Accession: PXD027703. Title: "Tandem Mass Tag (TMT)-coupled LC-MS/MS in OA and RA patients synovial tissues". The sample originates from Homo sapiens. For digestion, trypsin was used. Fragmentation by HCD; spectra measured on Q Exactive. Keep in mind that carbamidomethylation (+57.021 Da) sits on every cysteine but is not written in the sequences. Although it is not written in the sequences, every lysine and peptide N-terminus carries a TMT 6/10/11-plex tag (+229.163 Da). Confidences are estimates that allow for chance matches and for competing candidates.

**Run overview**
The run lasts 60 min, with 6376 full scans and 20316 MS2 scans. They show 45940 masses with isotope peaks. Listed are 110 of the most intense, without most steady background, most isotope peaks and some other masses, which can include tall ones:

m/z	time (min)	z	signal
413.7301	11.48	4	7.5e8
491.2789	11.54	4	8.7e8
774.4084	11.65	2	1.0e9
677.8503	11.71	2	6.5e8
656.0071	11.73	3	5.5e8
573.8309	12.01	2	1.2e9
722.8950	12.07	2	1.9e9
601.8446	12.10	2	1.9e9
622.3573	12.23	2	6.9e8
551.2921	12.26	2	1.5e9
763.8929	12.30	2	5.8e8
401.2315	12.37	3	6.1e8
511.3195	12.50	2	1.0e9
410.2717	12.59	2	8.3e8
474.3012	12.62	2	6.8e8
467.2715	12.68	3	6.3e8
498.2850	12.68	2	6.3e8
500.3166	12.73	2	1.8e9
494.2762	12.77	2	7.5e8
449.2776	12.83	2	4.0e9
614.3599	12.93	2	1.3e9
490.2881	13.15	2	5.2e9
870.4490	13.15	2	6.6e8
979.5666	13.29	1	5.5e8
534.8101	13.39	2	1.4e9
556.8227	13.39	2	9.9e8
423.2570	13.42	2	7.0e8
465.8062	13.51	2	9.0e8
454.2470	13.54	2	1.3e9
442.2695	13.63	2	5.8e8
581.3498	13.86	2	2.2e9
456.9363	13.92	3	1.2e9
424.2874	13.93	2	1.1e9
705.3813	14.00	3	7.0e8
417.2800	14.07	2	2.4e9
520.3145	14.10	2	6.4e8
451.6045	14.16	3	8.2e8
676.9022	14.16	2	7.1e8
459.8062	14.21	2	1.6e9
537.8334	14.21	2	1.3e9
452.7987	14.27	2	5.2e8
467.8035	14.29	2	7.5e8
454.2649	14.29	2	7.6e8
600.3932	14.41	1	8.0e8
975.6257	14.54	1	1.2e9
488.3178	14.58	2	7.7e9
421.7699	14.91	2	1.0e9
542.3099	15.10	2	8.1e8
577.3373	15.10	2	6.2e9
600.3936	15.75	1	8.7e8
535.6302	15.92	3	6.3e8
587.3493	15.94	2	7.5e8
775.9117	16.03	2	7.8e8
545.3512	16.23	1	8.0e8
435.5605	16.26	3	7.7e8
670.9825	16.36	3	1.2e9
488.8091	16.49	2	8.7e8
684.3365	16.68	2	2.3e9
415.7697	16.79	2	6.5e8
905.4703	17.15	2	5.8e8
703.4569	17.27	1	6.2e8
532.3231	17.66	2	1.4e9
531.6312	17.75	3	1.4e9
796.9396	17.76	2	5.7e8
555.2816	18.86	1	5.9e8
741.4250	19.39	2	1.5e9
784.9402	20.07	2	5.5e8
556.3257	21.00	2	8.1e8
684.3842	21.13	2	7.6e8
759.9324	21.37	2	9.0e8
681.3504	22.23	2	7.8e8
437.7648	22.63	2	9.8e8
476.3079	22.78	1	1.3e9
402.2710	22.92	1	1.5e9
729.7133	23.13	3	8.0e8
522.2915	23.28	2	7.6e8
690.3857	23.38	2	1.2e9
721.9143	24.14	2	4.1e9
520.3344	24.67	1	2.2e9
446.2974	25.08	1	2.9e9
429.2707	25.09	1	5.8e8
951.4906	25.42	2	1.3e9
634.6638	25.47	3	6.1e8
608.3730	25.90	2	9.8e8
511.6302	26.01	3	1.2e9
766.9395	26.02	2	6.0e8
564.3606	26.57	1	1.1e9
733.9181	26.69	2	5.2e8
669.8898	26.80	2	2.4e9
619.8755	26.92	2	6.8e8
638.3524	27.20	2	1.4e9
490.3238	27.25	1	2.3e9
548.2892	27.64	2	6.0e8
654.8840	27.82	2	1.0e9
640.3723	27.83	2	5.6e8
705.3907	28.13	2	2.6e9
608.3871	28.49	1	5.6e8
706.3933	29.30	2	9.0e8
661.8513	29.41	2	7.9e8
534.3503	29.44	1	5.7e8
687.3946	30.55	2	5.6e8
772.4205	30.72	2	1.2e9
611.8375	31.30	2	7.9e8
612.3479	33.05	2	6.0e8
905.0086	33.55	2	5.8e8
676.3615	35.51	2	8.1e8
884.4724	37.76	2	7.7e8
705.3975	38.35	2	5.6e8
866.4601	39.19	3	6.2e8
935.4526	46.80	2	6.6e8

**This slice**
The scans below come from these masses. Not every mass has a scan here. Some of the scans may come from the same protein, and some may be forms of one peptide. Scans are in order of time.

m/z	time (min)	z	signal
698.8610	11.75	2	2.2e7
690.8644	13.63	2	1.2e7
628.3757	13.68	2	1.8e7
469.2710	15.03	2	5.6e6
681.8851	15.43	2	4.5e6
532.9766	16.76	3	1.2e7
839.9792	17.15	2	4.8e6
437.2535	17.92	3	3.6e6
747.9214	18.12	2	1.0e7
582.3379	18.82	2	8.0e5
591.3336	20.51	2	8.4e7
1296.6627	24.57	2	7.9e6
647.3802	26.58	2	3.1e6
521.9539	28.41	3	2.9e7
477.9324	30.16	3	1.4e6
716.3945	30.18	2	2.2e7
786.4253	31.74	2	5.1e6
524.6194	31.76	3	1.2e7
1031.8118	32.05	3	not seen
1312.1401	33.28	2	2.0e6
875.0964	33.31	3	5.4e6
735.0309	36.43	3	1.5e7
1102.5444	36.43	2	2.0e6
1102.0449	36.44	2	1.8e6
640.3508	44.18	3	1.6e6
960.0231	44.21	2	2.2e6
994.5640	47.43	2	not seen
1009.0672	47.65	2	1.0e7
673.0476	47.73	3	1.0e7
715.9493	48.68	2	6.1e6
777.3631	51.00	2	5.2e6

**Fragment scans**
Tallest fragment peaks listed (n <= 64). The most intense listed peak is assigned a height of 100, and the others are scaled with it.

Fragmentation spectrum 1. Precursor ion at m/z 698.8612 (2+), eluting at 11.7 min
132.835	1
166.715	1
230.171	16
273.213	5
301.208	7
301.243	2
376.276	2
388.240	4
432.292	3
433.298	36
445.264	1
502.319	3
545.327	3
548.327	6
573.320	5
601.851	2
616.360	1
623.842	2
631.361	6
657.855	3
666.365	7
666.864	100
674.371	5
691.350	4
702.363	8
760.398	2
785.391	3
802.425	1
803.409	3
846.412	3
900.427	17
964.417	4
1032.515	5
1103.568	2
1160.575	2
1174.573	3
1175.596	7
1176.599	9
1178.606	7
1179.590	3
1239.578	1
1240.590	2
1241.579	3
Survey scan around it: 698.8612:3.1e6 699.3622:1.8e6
Assigned peaks:
376.276	y1 +K
433.298	y2 +G
548.327	y3 +N(deam)
301.208	b1 +A
388.240	b2 +S
445.264	b3 +G
573.320	b4 +Q
702.363	b5 +E
964.417	b7 +M(ox)N(deam)
631.361	y4-CH4SO
1032.515	y8-CH4SO
900.427	b7-CH4SO
273.213	a1
545.327	a4
674.371	a5
666.864	precursor-CH4SO++
230.171	tag ion
Putative peptide: ASGQEM(ox)N(deam)GK
Probability: 0.99
Lower-ranked matches: -
From: Tubulin polymerization-promoting protein family member 3 (TPPP3, Q9BW30)

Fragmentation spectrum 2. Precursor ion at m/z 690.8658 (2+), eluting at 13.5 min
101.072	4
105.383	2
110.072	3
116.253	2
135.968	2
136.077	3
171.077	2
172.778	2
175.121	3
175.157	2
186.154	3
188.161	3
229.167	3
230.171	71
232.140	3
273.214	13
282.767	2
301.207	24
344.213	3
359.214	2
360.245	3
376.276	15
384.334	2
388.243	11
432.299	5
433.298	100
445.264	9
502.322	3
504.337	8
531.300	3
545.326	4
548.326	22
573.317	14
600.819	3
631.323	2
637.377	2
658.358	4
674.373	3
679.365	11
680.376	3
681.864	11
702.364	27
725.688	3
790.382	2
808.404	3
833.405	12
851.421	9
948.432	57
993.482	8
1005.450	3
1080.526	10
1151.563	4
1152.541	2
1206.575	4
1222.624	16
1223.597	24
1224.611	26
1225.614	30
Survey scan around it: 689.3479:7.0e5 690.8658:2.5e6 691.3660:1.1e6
Against scan 1, the neutral mass is about 15.99 Da lighter. The peaks in common include scan 1's b1, b2, b3, b4, b5, y1, y2 and y3. Shifted by that mass: that scan's b7 to 948.432.
Assigned peaks:
376.276	y1 +K
433.298	y2 +G
548.326	y3 +N(deam)
679.365	y4 +M
808.404	y5 +E
993.482	y7 +GQ
1080.526	y8 +S
301.207	b1 +A
388.243	b2 +S
445.264	b3 +G
573.317	b4 +Q
702.364	b5 +E
833.405	b6 +M
948.432	b7 +N(deam)
1005.450	b8 +G
531.300	y3-NH3
273.214	a1
360.245	a2
545.326	a4
674.373	a5
681.864	precursor-H2O++
101.072	immonium Q
230.171	tag ion
Putative peptide: ASGQEMN(deam)GK
Probability: 0.99
Lower-ranked matches: -
From: Tubulin polymerization-promoting protein family member 3 (TPPP3, Q9BW30)

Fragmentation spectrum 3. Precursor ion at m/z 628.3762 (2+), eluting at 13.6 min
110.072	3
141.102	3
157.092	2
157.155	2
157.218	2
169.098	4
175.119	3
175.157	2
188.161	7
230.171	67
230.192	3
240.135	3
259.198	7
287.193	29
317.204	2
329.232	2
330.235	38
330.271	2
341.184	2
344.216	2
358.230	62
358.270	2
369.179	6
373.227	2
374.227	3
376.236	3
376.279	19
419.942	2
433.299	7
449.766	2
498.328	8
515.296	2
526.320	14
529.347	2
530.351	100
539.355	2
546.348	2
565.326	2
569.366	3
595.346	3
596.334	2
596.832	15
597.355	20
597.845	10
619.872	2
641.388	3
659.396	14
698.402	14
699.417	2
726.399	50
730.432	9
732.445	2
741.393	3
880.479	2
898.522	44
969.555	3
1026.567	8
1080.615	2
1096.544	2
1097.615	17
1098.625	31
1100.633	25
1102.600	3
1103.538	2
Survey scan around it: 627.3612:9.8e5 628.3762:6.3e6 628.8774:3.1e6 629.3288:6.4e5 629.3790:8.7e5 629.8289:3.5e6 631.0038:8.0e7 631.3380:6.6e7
Assigned peaks:
376.279	y1 +K
433.299	y2 +G
530.351	y3 +P
659.396	y4 +E
730.432	y5 +A
898.522	y7 +PA
449.766	y7++
969.555	y8 +A
287.193	b1 +G
358.230	b2 +A
526.320	b4 +PA
597.355	b5 +A
726.399	b6 +E
880.479	b8 +PG
641.388	y4-H2O
259.198	a1
330.235	a2
498.328	a4
569.366	a5
698.402	a6
141.102	internal AP-CO
169.098	internal AP
240.135	internal APA
369.179	internal PAAE
230.171	tag ion
Putative peptide: GAPAAEPGK
Probability: 0.99
Lower-ranked matches: -
From: Isoform 4 of Inhibitor of nuclear factor kappa-B kinase-interacting protein (IKBIP, Q70UQ0-4) (or a close relative)

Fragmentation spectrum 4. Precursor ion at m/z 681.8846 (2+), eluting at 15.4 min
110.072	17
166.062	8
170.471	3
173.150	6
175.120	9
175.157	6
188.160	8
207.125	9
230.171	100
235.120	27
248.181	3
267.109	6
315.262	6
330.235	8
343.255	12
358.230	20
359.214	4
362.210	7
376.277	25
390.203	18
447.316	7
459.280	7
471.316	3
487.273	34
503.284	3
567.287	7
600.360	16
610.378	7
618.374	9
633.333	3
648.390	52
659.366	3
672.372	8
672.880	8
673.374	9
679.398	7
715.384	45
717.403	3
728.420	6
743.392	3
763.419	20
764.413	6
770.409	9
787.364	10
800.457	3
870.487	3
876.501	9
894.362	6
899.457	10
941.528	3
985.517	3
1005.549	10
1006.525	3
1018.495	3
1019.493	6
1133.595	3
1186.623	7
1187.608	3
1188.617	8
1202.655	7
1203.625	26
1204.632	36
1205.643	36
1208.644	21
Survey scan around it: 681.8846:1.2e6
Assigned peaks:
376.277	y1 +K
648.390	y4 +GNT
763.419	y5 +N(deam)
876.501	y6 +L
1005.549	y7 +E
358.230	b1 +Q
487.273	b2 +E
600.360	b3 +L
715.384	b4 +N(deam)
330.235	a1
459.280	a2
672.880	precursor-H2O++
673.374	precursor-NH3++
230.171	tag ion
Putative peptide: QELN(deam)GNTK
Probability: 0.98
Lower-ranked matches: -
From: Apolipoprotein B-100 (APOB, P04114)

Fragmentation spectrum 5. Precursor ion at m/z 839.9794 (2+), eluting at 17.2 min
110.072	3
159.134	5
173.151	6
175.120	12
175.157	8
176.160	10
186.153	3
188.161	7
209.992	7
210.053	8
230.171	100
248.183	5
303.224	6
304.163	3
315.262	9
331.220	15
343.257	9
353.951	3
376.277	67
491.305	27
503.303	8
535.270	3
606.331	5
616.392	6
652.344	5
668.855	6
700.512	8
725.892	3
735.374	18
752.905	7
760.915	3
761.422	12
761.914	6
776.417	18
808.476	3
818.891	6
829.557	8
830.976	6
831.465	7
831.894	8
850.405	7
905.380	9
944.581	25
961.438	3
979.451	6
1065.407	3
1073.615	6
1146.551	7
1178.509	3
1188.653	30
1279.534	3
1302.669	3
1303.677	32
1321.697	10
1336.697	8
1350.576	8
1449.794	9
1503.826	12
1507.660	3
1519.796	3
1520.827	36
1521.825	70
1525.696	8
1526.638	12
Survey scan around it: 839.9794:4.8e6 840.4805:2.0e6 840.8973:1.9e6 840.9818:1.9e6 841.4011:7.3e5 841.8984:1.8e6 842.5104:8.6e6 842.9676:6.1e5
Assigned peaks:
376.277	y1 +K
491.305	y2 +D
606.331	y3 +D
735.374	y4 +E
850.405	y5 +D
979.451	y6 +E
1336.697	y7 +K
668.855	y7++
343.257	b1 +I
700.512	b2 +K
829.557	b3 +E
944.581	b4 +D
1073.615	b5 +E
1188.653	b6 +D
1303.677	b7 +D
652.344	b7++
961.438	y6-H2O
315.262	a1
830.976	precursor-H2O++
831.465	precursor-NH3++
230.171	tag ion
Putative peptide: IKEDEDDK
Probability: 0.99
Lower-ranked matches: -
From: Endoplasmin (HSP90B1, P14625) (or a close relative)

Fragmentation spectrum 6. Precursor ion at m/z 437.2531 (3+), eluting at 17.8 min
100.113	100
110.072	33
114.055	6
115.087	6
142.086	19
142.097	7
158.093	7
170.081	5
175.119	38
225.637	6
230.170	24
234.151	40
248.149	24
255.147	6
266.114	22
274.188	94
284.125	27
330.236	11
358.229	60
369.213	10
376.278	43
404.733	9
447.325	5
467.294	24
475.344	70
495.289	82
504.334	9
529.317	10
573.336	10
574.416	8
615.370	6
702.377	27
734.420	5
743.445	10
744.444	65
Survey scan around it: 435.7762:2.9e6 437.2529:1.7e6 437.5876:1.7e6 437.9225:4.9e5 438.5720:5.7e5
Assigned peaks:
175.119	y1 +R
274.188	y2 +V
573.336	y5 +AID
702.377	y6 +E
358.229	b1 +Q
495.289	b2 +H
248.149	b2++
369.213	b4++ +IE
404.733	b5++ +A
158.093	y1-NH3
330.236	a1
467.294	a2
110.072	immonium H
230.170	tag ion
Putative peptide: QHIEAIDVR
Probability: 0.99
Lower-ranked matches: -
From: Apolipoprotein B-100 (APOB, P04114)

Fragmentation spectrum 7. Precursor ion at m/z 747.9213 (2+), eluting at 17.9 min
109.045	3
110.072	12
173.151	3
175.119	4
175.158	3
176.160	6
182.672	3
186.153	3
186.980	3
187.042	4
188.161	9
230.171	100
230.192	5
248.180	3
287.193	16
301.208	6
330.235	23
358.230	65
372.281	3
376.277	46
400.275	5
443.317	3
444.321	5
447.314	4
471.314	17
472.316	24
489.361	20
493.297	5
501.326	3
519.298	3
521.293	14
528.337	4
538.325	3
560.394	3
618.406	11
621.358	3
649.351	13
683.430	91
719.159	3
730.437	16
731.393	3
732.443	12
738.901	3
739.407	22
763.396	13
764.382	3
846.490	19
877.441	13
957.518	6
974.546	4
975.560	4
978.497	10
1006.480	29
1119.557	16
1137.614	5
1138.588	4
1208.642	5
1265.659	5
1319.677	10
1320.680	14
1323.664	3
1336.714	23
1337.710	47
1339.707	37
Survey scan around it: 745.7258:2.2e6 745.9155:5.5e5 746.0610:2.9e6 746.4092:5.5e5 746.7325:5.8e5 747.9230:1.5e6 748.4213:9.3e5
Assigned peaks:
376.277	y1 +K
489.361	y2 +I
618.406	y3 +E
732.443	y4 +N
846.490	y5 +N
974.546	y6 +Q
1137.614	y7 +Y
1208.642	y8 +A
287.193	b1 +G
358.230	b2 +A
521.293	b3 +Y
649.351	b4 +Q
763.396	b5 +N
877.441	b6 +N
1006.480	b7 +E
1119.557	b8 +I
957.518	y6-NH3
330.235	a2
493.297	a3
621.358	a4
739.407	precursor-NH3++
230.171	tag ion
Putative peptide: GAYQNNEIK
Probability: 0.99
Lower-ranked matches: -
From: Apolipoprotein B-100 (APOB, P04114)

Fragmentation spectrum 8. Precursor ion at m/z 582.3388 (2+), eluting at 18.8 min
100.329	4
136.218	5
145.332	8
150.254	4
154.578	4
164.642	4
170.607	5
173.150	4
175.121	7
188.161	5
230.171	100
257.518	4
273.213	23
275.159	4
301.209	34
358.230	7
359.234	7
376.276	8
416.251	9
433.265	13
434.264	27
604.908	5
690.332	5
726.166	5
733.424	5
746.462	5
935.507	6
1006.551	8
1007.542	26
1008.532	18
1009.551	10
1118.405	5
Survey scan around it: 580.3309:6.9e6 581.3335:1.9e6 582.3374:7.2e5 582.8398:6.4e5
Assigned peaks: none made
Putative peptide: no peptide assigned

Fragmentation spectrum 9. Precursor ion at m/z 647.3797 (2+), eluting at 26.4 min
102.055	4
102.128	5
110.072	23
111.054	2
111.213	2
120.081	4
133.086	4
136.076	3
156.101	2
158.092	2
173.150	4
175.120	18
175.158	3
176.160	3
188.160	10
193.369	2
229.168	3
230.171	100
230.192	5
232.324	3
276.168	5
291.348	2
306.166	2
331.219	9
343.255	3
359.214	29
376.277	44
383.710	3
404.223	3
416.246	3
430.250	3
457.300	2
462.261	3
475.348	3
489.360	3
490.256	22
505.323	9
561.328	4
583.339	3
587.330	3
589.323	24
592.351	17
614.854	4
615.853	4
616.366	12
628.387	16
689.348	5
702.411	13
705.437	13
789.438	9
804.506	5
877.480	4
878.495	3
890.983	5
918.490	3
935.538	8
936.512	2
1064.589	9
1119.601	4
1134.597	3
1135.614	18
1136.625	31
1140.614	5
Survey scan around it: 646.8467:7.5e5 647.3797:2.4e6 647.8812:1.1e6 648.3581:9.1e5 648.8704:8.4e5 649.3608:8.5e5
Assigned peaks:
376.277	y1 +K
505.323	y2 +E
592.351	y3 +S
705.437	y4 +L
804.506	y5 +V
935.538	y6 +M
359.214	b1 +E
490.256	b2 +M
589.323	b3 +V
702.411	b4 +L
789.438	b5 +S
918.490	b6 +E
331.219	a1
462.261	a2
561.328	a3
102.055	immonium E
230.171	tag ion
Putative peptide: EMVLSEK
Probability: 0.99
Lower-ranked matches: -
From: Dolichyl-diphosphooligosaccharide--protein glycosyltransferase subunit MAGT1 (MAGT1, Q9H0U3) (or a close relative)

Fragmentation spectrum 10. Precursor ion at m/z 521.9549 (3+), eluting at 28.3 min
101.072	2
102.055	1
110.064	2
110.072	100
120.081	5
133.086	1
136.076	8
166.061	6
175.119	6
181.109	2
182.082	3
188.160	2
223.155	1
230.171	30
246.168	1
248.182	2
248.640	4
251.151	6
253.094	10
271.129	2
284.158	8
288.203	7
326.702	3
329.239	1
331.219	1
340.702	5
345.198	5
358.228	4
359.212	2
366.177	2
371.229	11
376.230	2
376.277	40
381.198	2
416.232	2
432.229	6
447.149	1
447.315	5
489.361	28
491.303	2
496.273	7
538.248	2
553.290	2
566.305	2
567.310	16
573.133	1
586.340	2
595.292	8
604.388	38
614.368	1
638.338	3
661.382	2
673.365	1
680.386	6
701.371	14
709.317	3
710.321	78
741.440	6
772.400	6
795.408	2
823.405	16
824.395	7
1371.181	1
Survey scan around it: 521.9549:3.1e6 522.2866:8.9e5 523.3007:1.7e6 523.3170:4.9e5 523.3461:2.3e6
Assigned peaks:
376.277	y1 +K
489.361	y2 +L
604.388	y3 +D
741.440	y4 +H
371.229	y4++
345.198	b1 +D
432.229	b2 +S
595.292	b3 +Y
710.321	b4 +D
823.405	b5 +L
538.248	b7++ +HD
795.408	a5
223.155	internal LH-CO
251.151	internal LH
253.094	internal HD
366.177	internal DLH
110.072	immonium H
136.076	immonium Y
230.171	tag ion
Putative peptide: DSYDLHDLK
Probability: 0.99
Lower-ranked matches: -
From: Apolipoprotein B-100 (APOB, P04114)

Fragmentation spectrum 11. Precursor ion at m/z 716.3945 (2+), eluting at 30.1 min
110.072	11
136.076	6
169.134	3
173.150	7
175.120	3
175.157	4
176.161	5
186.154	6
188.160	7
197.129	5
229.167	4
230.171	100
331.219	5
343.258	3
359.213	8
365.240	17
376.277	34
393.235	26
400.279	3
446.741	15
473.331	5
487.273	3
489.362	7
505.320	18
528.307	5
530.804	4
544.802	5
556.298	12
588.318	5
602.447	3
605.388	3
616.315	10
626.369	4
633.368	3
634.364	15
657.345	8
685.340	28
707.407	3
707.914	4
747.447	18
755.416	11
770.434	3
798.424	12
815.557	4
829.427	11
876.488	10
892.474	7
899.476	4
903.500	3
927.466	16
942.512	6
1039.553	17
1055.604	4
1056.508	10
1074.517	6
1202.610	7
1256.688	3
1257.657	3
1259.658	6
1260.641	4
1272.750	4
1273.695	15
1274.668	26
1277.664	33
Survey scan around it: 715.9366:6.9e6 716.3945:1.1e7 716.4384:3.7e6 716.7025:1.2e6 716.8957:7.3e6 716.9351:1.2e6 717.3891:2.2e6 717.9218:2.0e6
Assigned peaks:
376.277	y1 +K
505.320	y2 +E
634.364	y3 +E
747.447	y4 +L
876.488	y5 +E
1039.553	y6 +Y
393.235	b1 +Y
556.298	b2 +Y
685.340	b3 +E
798.424	b4 +L
927.466	b5 +E
1056.508	b6 +E
365.240	a1
528.307	a2
657.345	a3
770.434	a4
899.476	a5
136.076	immonium Y
230.171	tag ion
Putative peptide: YYELEEK
Probability: 0.99
Lower-ranked matches: -
From: Apolipoprotein B-100 (APOB, P04114)

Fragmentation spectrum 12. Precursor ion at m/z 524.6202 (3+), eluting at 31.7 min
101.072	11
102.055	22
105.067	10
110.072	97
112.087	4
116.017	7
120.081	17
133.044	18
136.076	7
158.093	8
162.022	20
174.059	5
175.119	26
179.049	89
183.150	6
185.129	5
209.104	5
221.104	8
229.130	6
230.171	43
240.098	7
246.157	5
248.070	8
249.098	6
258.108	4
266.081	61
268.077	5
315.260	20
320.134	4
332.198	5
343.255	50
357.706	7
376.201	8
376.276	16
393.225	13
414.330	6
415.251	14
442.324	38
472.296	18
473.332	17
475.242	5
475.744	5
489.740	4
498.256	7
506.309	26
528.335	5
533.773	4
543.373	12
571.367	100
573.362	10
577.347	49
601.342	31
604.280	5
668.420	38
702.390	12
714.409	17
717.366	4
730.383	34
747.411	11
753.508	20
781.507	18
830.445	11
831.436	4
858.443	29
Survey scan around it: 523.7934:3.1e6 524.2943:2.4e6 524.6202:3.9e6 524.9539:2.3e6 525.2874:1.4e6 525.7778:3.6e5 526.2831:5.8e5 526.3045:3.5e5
Assigned peaks:
175.119	y1 +R
246.157	y2 +A
393.225	y3 +F
506.309	y4 +L
577.347	y5 +A
714.409	y6 +H
357.706	y6++
343.255	b1 +L
472.296	b2 +E
601.342	b3 +E
730.383	b4 +E
858.443	b5 +Q
498.256	b6++ +H
533.773	b7++ +A
158.093	y1-NH3
229.130	y2-NH3
376.201	y3-NH3
489.740	b6-NH3++
315.260	a1
702.390	a4
830.445	a5
185.129	internal AL
209.104	internal HA
240.098	internal EQ-H2O
258.108	internal EQ
332.198	internal ALF
101.072	immonium Q
102.055	immonium E
110.072	immonium H
112.087	immonium R-NH3
120.081	immonium F
230.171	tag ion
Putative peptide: LEEEQHALFAR
Probability: 0.99
Lower-ranked matches: -
From: Isoform 4 of Inhibitor of nuclear factor kappa-B kinase-interacting protein (IKBIP, Q70UQ0-4)

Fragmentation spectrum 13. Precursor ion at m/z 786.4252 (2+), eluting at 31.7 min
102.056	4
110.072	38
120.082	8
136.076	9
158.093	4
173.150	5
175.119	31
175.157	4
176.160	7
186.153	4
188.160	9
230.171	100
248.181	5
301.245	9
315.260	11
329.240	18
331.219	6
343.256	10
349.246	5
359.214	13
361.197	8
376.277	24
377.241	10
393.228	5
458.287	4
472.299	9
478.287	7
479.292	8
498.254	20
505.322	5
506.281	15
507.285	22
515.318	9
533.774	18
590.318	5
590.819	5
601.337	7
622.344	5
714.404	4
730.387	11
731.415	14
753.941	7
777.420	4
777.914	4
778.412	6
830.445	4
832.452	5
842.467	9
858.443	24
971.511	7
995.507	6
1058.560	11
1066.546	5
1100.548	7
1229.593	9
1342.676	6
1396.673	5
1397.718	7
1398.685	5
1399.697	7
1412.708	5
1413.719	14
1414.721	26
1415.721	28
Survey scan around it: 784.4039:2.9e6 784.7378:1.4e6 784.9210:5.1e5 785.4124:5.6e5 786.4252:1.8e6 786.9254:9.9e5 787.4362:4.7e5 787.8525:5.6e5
Same neutral mass as scan 12, in a different charge state and at about the same time. The peaks in common include scan 12's b3, b4, b5, b6++, b7++, y1, y3 and y6.
Assigned peaks:
175.119	y1 +R
393.228	y3 +FA
714.404	y6 +HAL
842.467	y7 +Q
971.511	y8 +E
1100.548	y9 +E
1229.593	y10 +E
343.256	b1 +L
472.299	b2 +E
601.337	b3 +E
730.387	b4 +E
858.443	b5 +Q
995.507	b6 +H
498.254	b6++
1066.546	b7 +A
533.774	b7++
590.318	b8++ +L
1397.718	b10 +FA
158.093	y1-NH3
315.260	a1
830.445	a5
777.420	precursor-H2O++
777.914	precursor-NH3++
102.056	immonium E
110.072	immonium H
120.082	immonium F
230.171	tag ion
590.819	b8++ M+1
778.412	precursor-NH3++ M+1
Putative peptide: LEEEQHALFAR
Probability: 0.99
Lower-ranked matches: -
From: Isoform 4 of Inhibitor of nuclear factor kappa-B kinase-interacting protein (IKBIP, Q70UQ0-4)

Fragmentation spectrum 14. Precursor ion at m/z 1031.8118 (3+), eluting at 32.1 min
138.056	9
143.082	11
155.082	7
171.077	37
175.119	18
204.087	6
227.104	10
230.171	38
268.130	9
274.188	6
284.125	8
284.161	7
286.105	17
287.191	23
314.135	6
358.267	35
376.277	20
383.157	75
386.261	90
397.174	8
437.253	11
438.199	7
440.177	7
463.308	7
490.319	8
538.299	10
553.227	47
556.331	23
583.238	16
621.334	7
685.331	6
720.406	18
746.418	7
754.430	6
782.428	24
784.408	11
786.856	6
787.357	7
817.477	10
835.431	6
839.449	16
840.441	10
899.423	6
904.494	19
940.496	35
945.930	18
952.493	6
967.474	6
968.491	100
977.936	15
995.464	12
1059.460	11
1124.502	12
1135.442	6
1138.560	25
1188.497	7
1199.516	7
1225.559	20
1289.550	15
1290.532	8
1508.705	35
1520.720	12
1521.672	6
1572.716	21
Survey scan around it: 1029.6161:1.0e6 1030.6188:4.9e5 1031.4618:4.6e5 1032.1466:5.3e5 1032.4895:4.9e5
Assigned peaks:
376.277	y1 +K
463.308	y2 +S
840.441	y5 +DDF
1199.516	y8 +DED
287.191	b1 +G
746.418	b6
817.477	b7 +A
904.494	b8 +S
358.267	y1-H2O
230.171	tag ion
Putative peptide: GISTSAASPAVGTVGM(ox)DM(ox)DEDDDFSK
Probability: 0.90
Lower-ranked matches: -
From: Apolipoprotein B-100 (APOB, P04114)

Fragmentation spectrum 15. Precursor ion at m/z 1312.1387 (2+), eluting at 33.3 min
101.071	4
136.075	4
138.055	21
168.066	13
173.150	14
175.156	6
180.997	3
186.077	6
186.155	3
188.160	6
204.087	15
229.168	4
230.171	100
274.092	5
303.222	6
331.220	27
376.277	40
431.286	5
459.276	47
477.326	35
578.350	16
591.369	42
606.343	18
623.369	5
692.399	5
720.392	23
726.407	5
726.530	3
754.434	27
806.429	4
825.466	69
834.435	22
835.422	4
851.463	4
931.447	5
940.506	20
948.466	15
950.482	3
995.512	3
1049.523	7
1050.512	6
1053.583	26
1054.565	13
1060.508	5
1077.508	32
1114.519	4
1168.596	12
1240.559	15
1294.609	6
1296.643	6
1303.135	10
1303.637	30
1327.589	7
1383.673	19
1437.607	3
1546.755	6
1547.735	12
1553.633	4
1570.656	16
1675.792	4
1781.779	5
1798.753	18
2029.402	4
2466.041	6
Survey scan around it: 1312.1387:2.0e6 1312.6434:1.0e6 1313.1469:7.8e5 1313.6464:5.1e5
Assigned peaks:
376.277	y1 +K
477.326	y2 +T
591.369	y3 +N
754.434	y4 +Y
825.466	y5 +A
940.506	y6 +D
1053.583	y7 +L
1168.596	y8 +D
1296.643	y9 +Q
1383.673	y10 +S
1546.755	y11 +Y
1675.792	y12 +E
331.220	b1 +T
459.276	b2 +Q
606.343	b3 +F
720.392	b4 +N
834.435	b5 +N
948.466	b6 +N
1077.508	b7 +E
1240.559	b8 +Y
1327.589	b9 +S
931.447	b6-NH3
1060.508	b7-NH3
1781.779	b13-NH3
303.222	a1
431.286	a2
578.350	a3
1049.523	a7
1303.135	precursor-H2O++
1303.637	precursor-NH3++
101.071	immonium Q
136.075	immonium Y
230.171	tag ion
Putative peptide: TQFNNNEYSQDLDAYNTK
Probability: 0.99
Lower-ranked matches: -
From: Apolipoprotein B-100 (APOB, P04114)

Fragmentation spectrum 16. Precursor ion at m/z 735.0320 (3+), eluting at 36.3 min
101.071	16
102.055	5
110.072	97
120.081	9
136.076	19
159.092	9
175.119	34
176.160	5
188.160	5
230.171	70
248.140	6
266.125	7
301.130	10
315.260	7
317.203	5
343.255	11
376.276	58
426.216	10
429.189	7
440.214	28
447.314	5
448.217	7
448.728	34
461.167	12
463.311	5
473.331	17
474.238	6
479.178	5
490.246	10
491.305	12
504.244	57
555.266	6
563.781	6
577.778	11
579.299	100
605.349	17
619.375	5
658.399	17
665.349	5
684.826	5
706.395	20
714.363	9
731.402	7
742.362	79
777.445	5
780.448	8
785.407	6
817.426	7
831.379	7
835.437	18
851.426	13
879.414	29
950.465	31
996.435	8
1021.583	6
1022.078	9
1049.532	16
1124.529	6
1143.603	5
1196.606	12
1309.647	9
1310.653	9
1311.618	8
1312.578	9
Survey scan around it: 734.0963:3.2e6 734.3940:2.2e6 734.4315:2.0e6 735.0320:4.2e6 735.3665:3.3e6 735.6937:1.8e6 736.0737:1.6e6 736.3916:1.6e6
Assigned peaks:
376.276	y1 +K
491.305	y2 +D
605.349	y3 +N
706.395	y4 +T
835.437	y5 +E
950.465	y6 +D
1049.532	y7 +V
1196.606	y8 +F
317.203	b1 +S
579.299	b3 +FD
742.362	b4 +Y
879.414	b5 +H
440.214	b5++
504.244	b6++ +Q
577.778	b7++ +F
684.826	b9++ +VD
817.426	y5-H2O
714.363	a4
851.426	a5
266.125	internal HQ
301.130	internal YH
429.189	internal YHQ
101.071	immonium Q
102.055	immonium E
110.072	immonium H
120.081	immonium F
136.076	immonium Y
230.171	tag ion
Putative peptide: SFDYHQFVDETNDK
Probability: 0.99
Lower-ranked matches: -
From: Apolipoprotein B-100 (APOB, P04114)

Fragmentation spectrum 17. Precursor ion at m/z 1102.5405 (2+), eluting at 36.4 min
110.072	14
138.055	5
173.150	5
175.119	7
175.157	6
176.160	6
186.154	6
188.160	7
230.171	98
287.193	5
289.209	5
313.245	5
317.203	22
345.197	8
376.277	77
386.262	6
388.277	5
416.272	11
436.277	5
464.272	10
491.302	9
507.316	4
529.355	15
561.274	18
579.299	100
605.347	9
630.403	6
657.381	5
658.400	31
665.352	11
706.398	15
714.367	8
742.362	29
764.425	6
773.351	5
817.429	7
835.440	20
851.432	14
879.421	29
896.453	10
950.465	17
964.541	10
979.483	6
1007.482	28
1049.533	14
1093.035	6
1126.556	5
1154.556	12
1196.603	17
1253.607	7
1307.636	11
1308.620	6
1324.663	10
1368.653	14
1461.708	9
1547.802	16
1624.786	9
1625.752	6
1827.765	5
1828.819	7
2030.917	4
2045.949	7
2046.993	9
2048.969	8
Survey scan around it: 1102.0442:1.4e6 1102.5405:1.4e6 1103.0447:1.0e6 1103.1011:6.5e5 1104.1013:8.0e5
Assigned peaks:
376.277	y1 +K
491.302	y2 +D
605.347	y3 +N
706.398	y4 +T
835.440	y5 +E
950.465	y6 +D
1049.533	y7 +V
1196.603	y8 +F
1324.663	y9 +Q
1461.708	y10 +H
1624.786	y11 +Y
317.203	b1 +S
464.272	b2 +F
579.299	b3 +D
742.362	b4 +Y
879.421	b5 +H
1007.482	b6 +Q
1154.556	b7 +F
1253.607	b8 +V
1368.653	b9 +D
817.429	y5-H2O
1307.636	y9-NH3
289.209	a1
436.277	a2
714.367	a4
851.432	a5
979.483	a6
1126.556	a7
1093.035	precursor-H2O++
110.072	immonium H
230.171	tag ion
Putative peptide: SFDYHQFVDETNDK as its M+1 isotope
Probability: 0.99
Lower-ranked matches: -
From: Apolipoprotein B-100 (APOB, P04114)

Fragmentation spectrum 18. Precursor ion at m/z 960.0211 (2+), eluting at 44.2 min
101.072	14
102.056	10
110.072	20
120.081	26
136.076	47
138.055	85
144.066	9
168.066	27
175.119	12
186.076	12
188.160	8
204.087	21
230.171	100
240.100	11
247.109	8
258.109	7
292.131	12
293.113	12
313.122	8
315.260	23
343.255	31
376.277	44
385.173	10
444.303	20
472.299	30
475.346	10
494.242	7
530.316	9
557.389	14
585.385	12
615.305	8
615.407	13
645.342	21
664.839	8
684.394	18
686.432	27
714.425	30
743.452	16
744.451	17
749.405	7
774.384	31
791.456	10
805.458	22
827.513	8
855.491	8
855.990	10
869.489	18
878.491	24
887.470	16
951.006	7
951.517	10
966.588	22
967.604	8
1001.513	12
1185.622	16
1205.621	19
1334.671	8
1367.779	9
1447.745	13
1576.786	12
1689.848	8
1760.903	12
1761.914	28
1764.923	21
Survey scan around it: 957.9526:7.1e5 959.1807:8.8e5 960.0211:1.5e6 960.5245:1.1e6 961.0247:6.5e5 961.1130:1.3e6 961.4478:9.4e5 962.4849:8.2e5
Assigned peaks:
1205.621	y10
1334.671	y11 +E
1447.745	y12 +L
1576.786	y13 +E
343.255	b1 +L
472.299	b2 +E
585.385	b3 +L
714.425	b4 +E
827.513	b5 +L
1367.779	b10
684.394	b10++
805.458	b12++ +IE
869.489	b13++ +Q
292.131	y2-H2O
293.113	y2-NH3
966.588	b6-NH3
315.260	a1
444.303	a2
557.389	a3
686.432	a4
951.006	precursor-H2O++
951.517	precursor-NH3++
385.173	internal PTGE
101.072	immonium Q
102.056	immonium E
136.076	immonium Y
230.171	tag ion
Putative peptide: LELELRPTGEIEQY
Probability: 0.99
Lower-ranked matches: -
From: Apolipoprotein B-100 (APOB, P04114)

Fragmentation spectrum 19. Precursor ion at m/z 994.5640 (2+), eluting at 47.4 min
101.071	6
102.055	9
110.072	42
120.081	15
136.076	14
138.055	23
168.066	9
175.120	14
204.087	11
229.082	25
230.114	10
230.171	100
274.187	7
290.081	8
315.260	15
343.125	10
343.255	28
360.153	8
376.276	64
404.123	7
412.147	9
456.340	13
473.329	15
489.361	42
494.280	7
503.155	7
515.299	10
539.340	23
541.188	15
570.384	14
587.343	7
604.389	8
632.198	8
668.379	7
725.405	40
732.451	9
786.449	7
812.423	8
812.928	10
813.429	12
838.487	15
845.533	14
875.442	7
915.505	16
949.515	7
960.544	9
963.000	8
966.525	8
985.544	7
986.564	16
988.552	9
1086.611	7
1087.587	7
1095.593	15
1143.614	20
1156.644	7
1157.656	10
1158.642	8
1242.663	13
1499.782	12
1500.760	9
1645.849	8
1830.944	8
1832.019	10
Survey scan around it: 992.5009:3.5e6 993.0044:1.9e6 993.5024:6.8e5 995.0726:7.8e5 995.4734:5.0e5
Assigned peaks:
376.276	y1 +K
489.361	y2 +L
604.389	y3 +D
732.451	y4 +Q
845.533	y5 +I
343.255	b1 +I
456.340	b2 +L
570.384	b3 +N
915.505	b6 +SEE
1143.614	b8 +LD
1499.782	b11 +IQD
315.260	a1
101.071	immonium Q
102.055	immonium E
230.171	tag ion
Putative peptide: ILNSEELDIQDLK
Probability: 0.90
Lower-ranked matches: -
From: Apolipoprotein B-100 (APOB, P04114)

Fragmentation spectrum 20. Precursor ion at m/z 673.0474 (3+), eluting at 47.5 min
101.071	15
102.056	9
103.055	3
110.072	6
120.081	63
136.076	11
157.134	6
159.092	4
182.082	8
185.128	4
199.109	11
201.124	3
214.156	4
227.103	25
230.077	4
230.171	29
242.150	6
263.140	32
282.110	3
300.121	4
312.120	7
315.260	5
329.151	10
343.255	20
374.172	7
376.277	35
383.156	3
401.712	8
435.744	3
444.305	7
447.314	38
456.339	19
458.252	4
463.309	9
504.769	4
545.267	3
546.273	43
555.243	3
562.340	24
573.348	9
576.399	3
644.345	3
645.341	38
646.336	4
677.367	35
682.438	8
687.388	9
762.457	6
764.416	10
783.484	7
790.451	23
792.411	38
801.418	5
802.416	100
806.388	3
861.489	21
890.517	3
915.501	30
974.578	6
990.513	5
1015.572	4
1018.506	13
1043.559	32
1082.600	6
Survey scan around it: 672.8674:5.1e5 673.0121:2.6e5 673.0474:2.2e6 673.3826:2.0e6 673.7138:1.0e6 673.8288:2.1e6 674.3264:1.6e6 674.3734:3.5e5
Assigned peaks:
376.277	y1 +K
447.314	y2 +A
562.340	y3 +D
677.367	y4 +D
790.451	y5 +L
861.489	y6 +A
974.578	y7 +I
343.255	b1 +I
444.305	b2 +T
573.348	b3 +E
687.388	b4 +N
802.416	b5 +D
915.501	b6 +I
1043.559	b7 +Q
315.260	a1
157.134	internal IA-CO
185.128	internal IA
214.156	internal IQ-CO
230.077	internal ND
242.150	internal IQ
101.071	immonium Q
102.056	immonium E
230.171	tag ion
Putative peptide: ITENDIQIALDDAK
Probability: 0.99
Lower-ranked matches: -
From: Apolipoprotein B-100 (APOB, P04114)

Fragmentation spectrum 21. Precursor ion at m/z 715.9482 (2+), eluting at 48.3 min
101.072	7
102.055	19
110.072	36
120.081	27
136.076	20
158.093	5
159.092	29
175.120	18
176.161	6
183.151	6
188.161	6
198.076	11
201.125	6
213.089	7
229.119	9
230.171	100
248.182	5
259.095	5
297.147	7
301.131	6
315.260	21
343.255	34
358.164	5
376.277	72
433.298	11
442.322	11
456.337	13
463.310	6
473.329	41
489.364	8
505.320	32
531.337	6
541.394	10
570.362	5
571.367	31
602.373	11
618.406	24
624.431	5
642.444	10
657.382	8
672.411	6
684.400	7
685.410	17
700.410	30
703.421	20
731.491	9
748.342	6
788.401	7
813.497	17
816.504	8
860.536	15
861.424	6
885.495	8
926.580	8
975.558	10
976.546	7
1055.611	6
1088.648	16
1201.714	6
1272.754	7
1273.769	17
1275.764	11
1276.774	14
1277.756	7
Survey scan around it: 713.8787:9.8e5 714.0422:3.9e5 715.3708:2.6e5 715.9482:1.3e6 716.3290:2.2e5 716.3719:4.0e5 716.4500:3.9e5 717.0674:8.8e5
Assigned peaks:
376.277	y1 +K
505.320	y2 +E
618.406	y3 +I
731.491	y4 +I
860.536	y5 +E
975.558	y6 +D
1088.648	y7 +I
343.255	b1 +I
456.337	b2 +I
571.367	b3 +D
700.410	b4 +E
813.497	b5 +I
926.580	b6 +I
1055.611	b7 +E
315.260	a1
672.411	a4
358.164	internal IDE
102.055	immonium E
230.171	tag ion
Putative peptide: IIDEIIEK
Probability: 0.99
Lower-ranked matches: -
From: Apolipoprotein B-100 (APOB, P04114)

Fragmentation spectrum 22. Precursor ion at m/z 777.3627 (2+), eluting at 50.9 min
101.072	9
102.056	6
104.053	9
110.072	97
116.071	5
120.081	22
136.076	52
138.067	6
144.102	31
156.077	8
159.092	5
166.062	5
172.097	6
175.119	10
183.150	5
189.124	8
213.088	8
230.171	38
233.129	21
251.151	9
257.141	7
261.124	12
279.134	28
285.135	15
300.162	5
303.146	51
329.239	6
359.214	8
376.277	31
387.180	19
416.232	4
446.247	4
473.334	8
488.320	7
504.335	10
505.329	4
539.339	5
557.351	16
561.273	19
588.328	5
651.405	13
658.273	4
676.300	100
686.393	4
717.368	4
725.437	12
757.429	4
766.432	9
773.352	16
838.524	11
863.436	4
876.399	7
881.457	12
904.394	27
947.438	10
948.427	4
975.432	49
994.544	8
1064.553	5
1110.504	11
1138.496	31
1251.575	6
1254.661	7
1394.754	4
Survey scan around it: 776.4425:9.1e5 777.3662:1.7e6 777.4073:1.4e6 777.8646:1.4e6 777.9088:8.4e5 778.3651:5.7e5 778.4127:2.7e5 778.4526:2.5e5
Assigned peaks:
303.146	y2 +HF
416.232	y3 +I
359.214	b1 +E
446.247	b2 +S
561.273	b3 +D
676.300	b4 +D
773.352	b5 +P
904.394	b6 +M
975.432	b7 +A
1138.496	b8 +Y
1251.575	b9 +I
285.135	y2-H2O
876.399	a6
947.438	a7
1110.504	a8
213.088	internal DP
251.151	internal IH
102.056	immonium E
104.053	immonium M
110.072	immonium H
120.081	immonium F
136.076	immonium Y
230.171	tag ion
Putative peptide: ESDDPMAYIHF
Probability: 0.99
Lower-ranked matches: -
From: Endoplasmin (HSP90B1, P14625)

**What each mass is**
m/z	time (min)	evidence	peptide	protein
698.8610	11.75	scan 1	ASGQEM(ox)N(deam)GK	TPPP3
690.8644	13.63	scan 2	ASGQEMN(deam)GK	TPPP3
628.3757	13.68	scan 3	GAPAAEPGK	IKBIP (or a close relative)
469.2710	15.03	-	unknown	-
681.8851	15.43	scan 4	QELN(deam)GNTK	APOB
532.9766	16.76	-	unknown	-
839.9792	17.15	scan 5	IKEDEDDK	HSP90B1 (or a close relative)
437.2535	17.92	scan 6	QHIEAIDVR	APOB
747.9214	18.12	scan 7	GAYQNNEIK	APOB
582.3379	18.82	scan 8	unknown	-
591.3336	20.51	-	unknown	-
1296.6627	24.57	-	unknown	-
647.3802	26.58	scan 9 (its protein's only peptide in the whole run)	EMVLSEK	MAGT1 (or a close relative) (rests on one peptide)
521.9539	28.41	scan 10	DSYDLHDLK	APOB
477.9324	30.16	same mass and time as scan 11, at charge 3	YYELEEK	APOB
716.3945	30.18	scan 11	YYELEEK	APOB
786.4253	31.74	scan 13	LEEEQHALFAR	IKBIP
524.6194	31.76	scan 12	LEEEQHALFAR	IKBIP
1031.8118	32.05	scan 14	GISTSAASPAVGTVGM(ox)DM(ox)DEDDDFSK	APOB
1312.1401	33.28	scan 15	TQFNNNEYSQDLDAYNTK	APOB
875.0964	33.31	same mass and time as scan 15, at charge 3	TQFNNNEYSQDLDAYNTK	APOB
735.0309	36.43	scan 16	SFDYHQFVDETNDK	APOB
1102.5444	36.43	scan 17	SFDYHQFVDETNDK as its M+1 isotope	APOB
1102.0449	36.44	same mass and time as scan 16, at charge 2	SFDYHQFVDETNDK	APOB
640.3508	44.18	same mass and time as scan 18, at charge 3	LELELRPTGEIEQY	APOB
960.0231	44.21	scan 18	LELELRPTGEIEQY	APOB
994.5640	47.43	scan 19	ILNSEELDIQDLK	APOB
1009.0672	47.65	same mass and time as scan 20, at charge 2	ITENDIQIALDDAK	APOB
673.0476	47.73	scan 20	ITENDIQIALDDAK	APOB
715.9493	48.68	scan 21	IIDEIIEK	APOB
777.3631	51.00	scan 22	ESDDPMAYIHF	HSP90B1

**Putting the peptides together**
- Scans 3, 12 and 13: 2 peptides of Isoform 4 of Inhibitor of nuclear factor kappa-B kinase-interacting protein (IKBIP, Q70UQ0-4). These scans cover residues 14-22 and 241-251 of its 377 residues. 1 of the peptides could also come from a close relative.
- Scans 4, 6, 7, 10, 11, 14, 15, 16, 17, 18, 19, 20 and 21: 12 peptides of Apolipoprotein B-100 (APOB, P04114). These scans cover residues 600-612, 1001-1014, 1829-1837, 1985-2002, 2151-2164, 2187-2195, 2201-2208, 2287-2295, 2429-2442, 3442-3449, 3996-4021 and 4400-4406 of its 4563 residues.
- Scans 5 and 22: 2 peptides of Endoplasmin (HSP90B1, P14625). These scans cover residues 365-375 and 701-708 of its 803 residues. 1 of the peptides could also come from a close relative.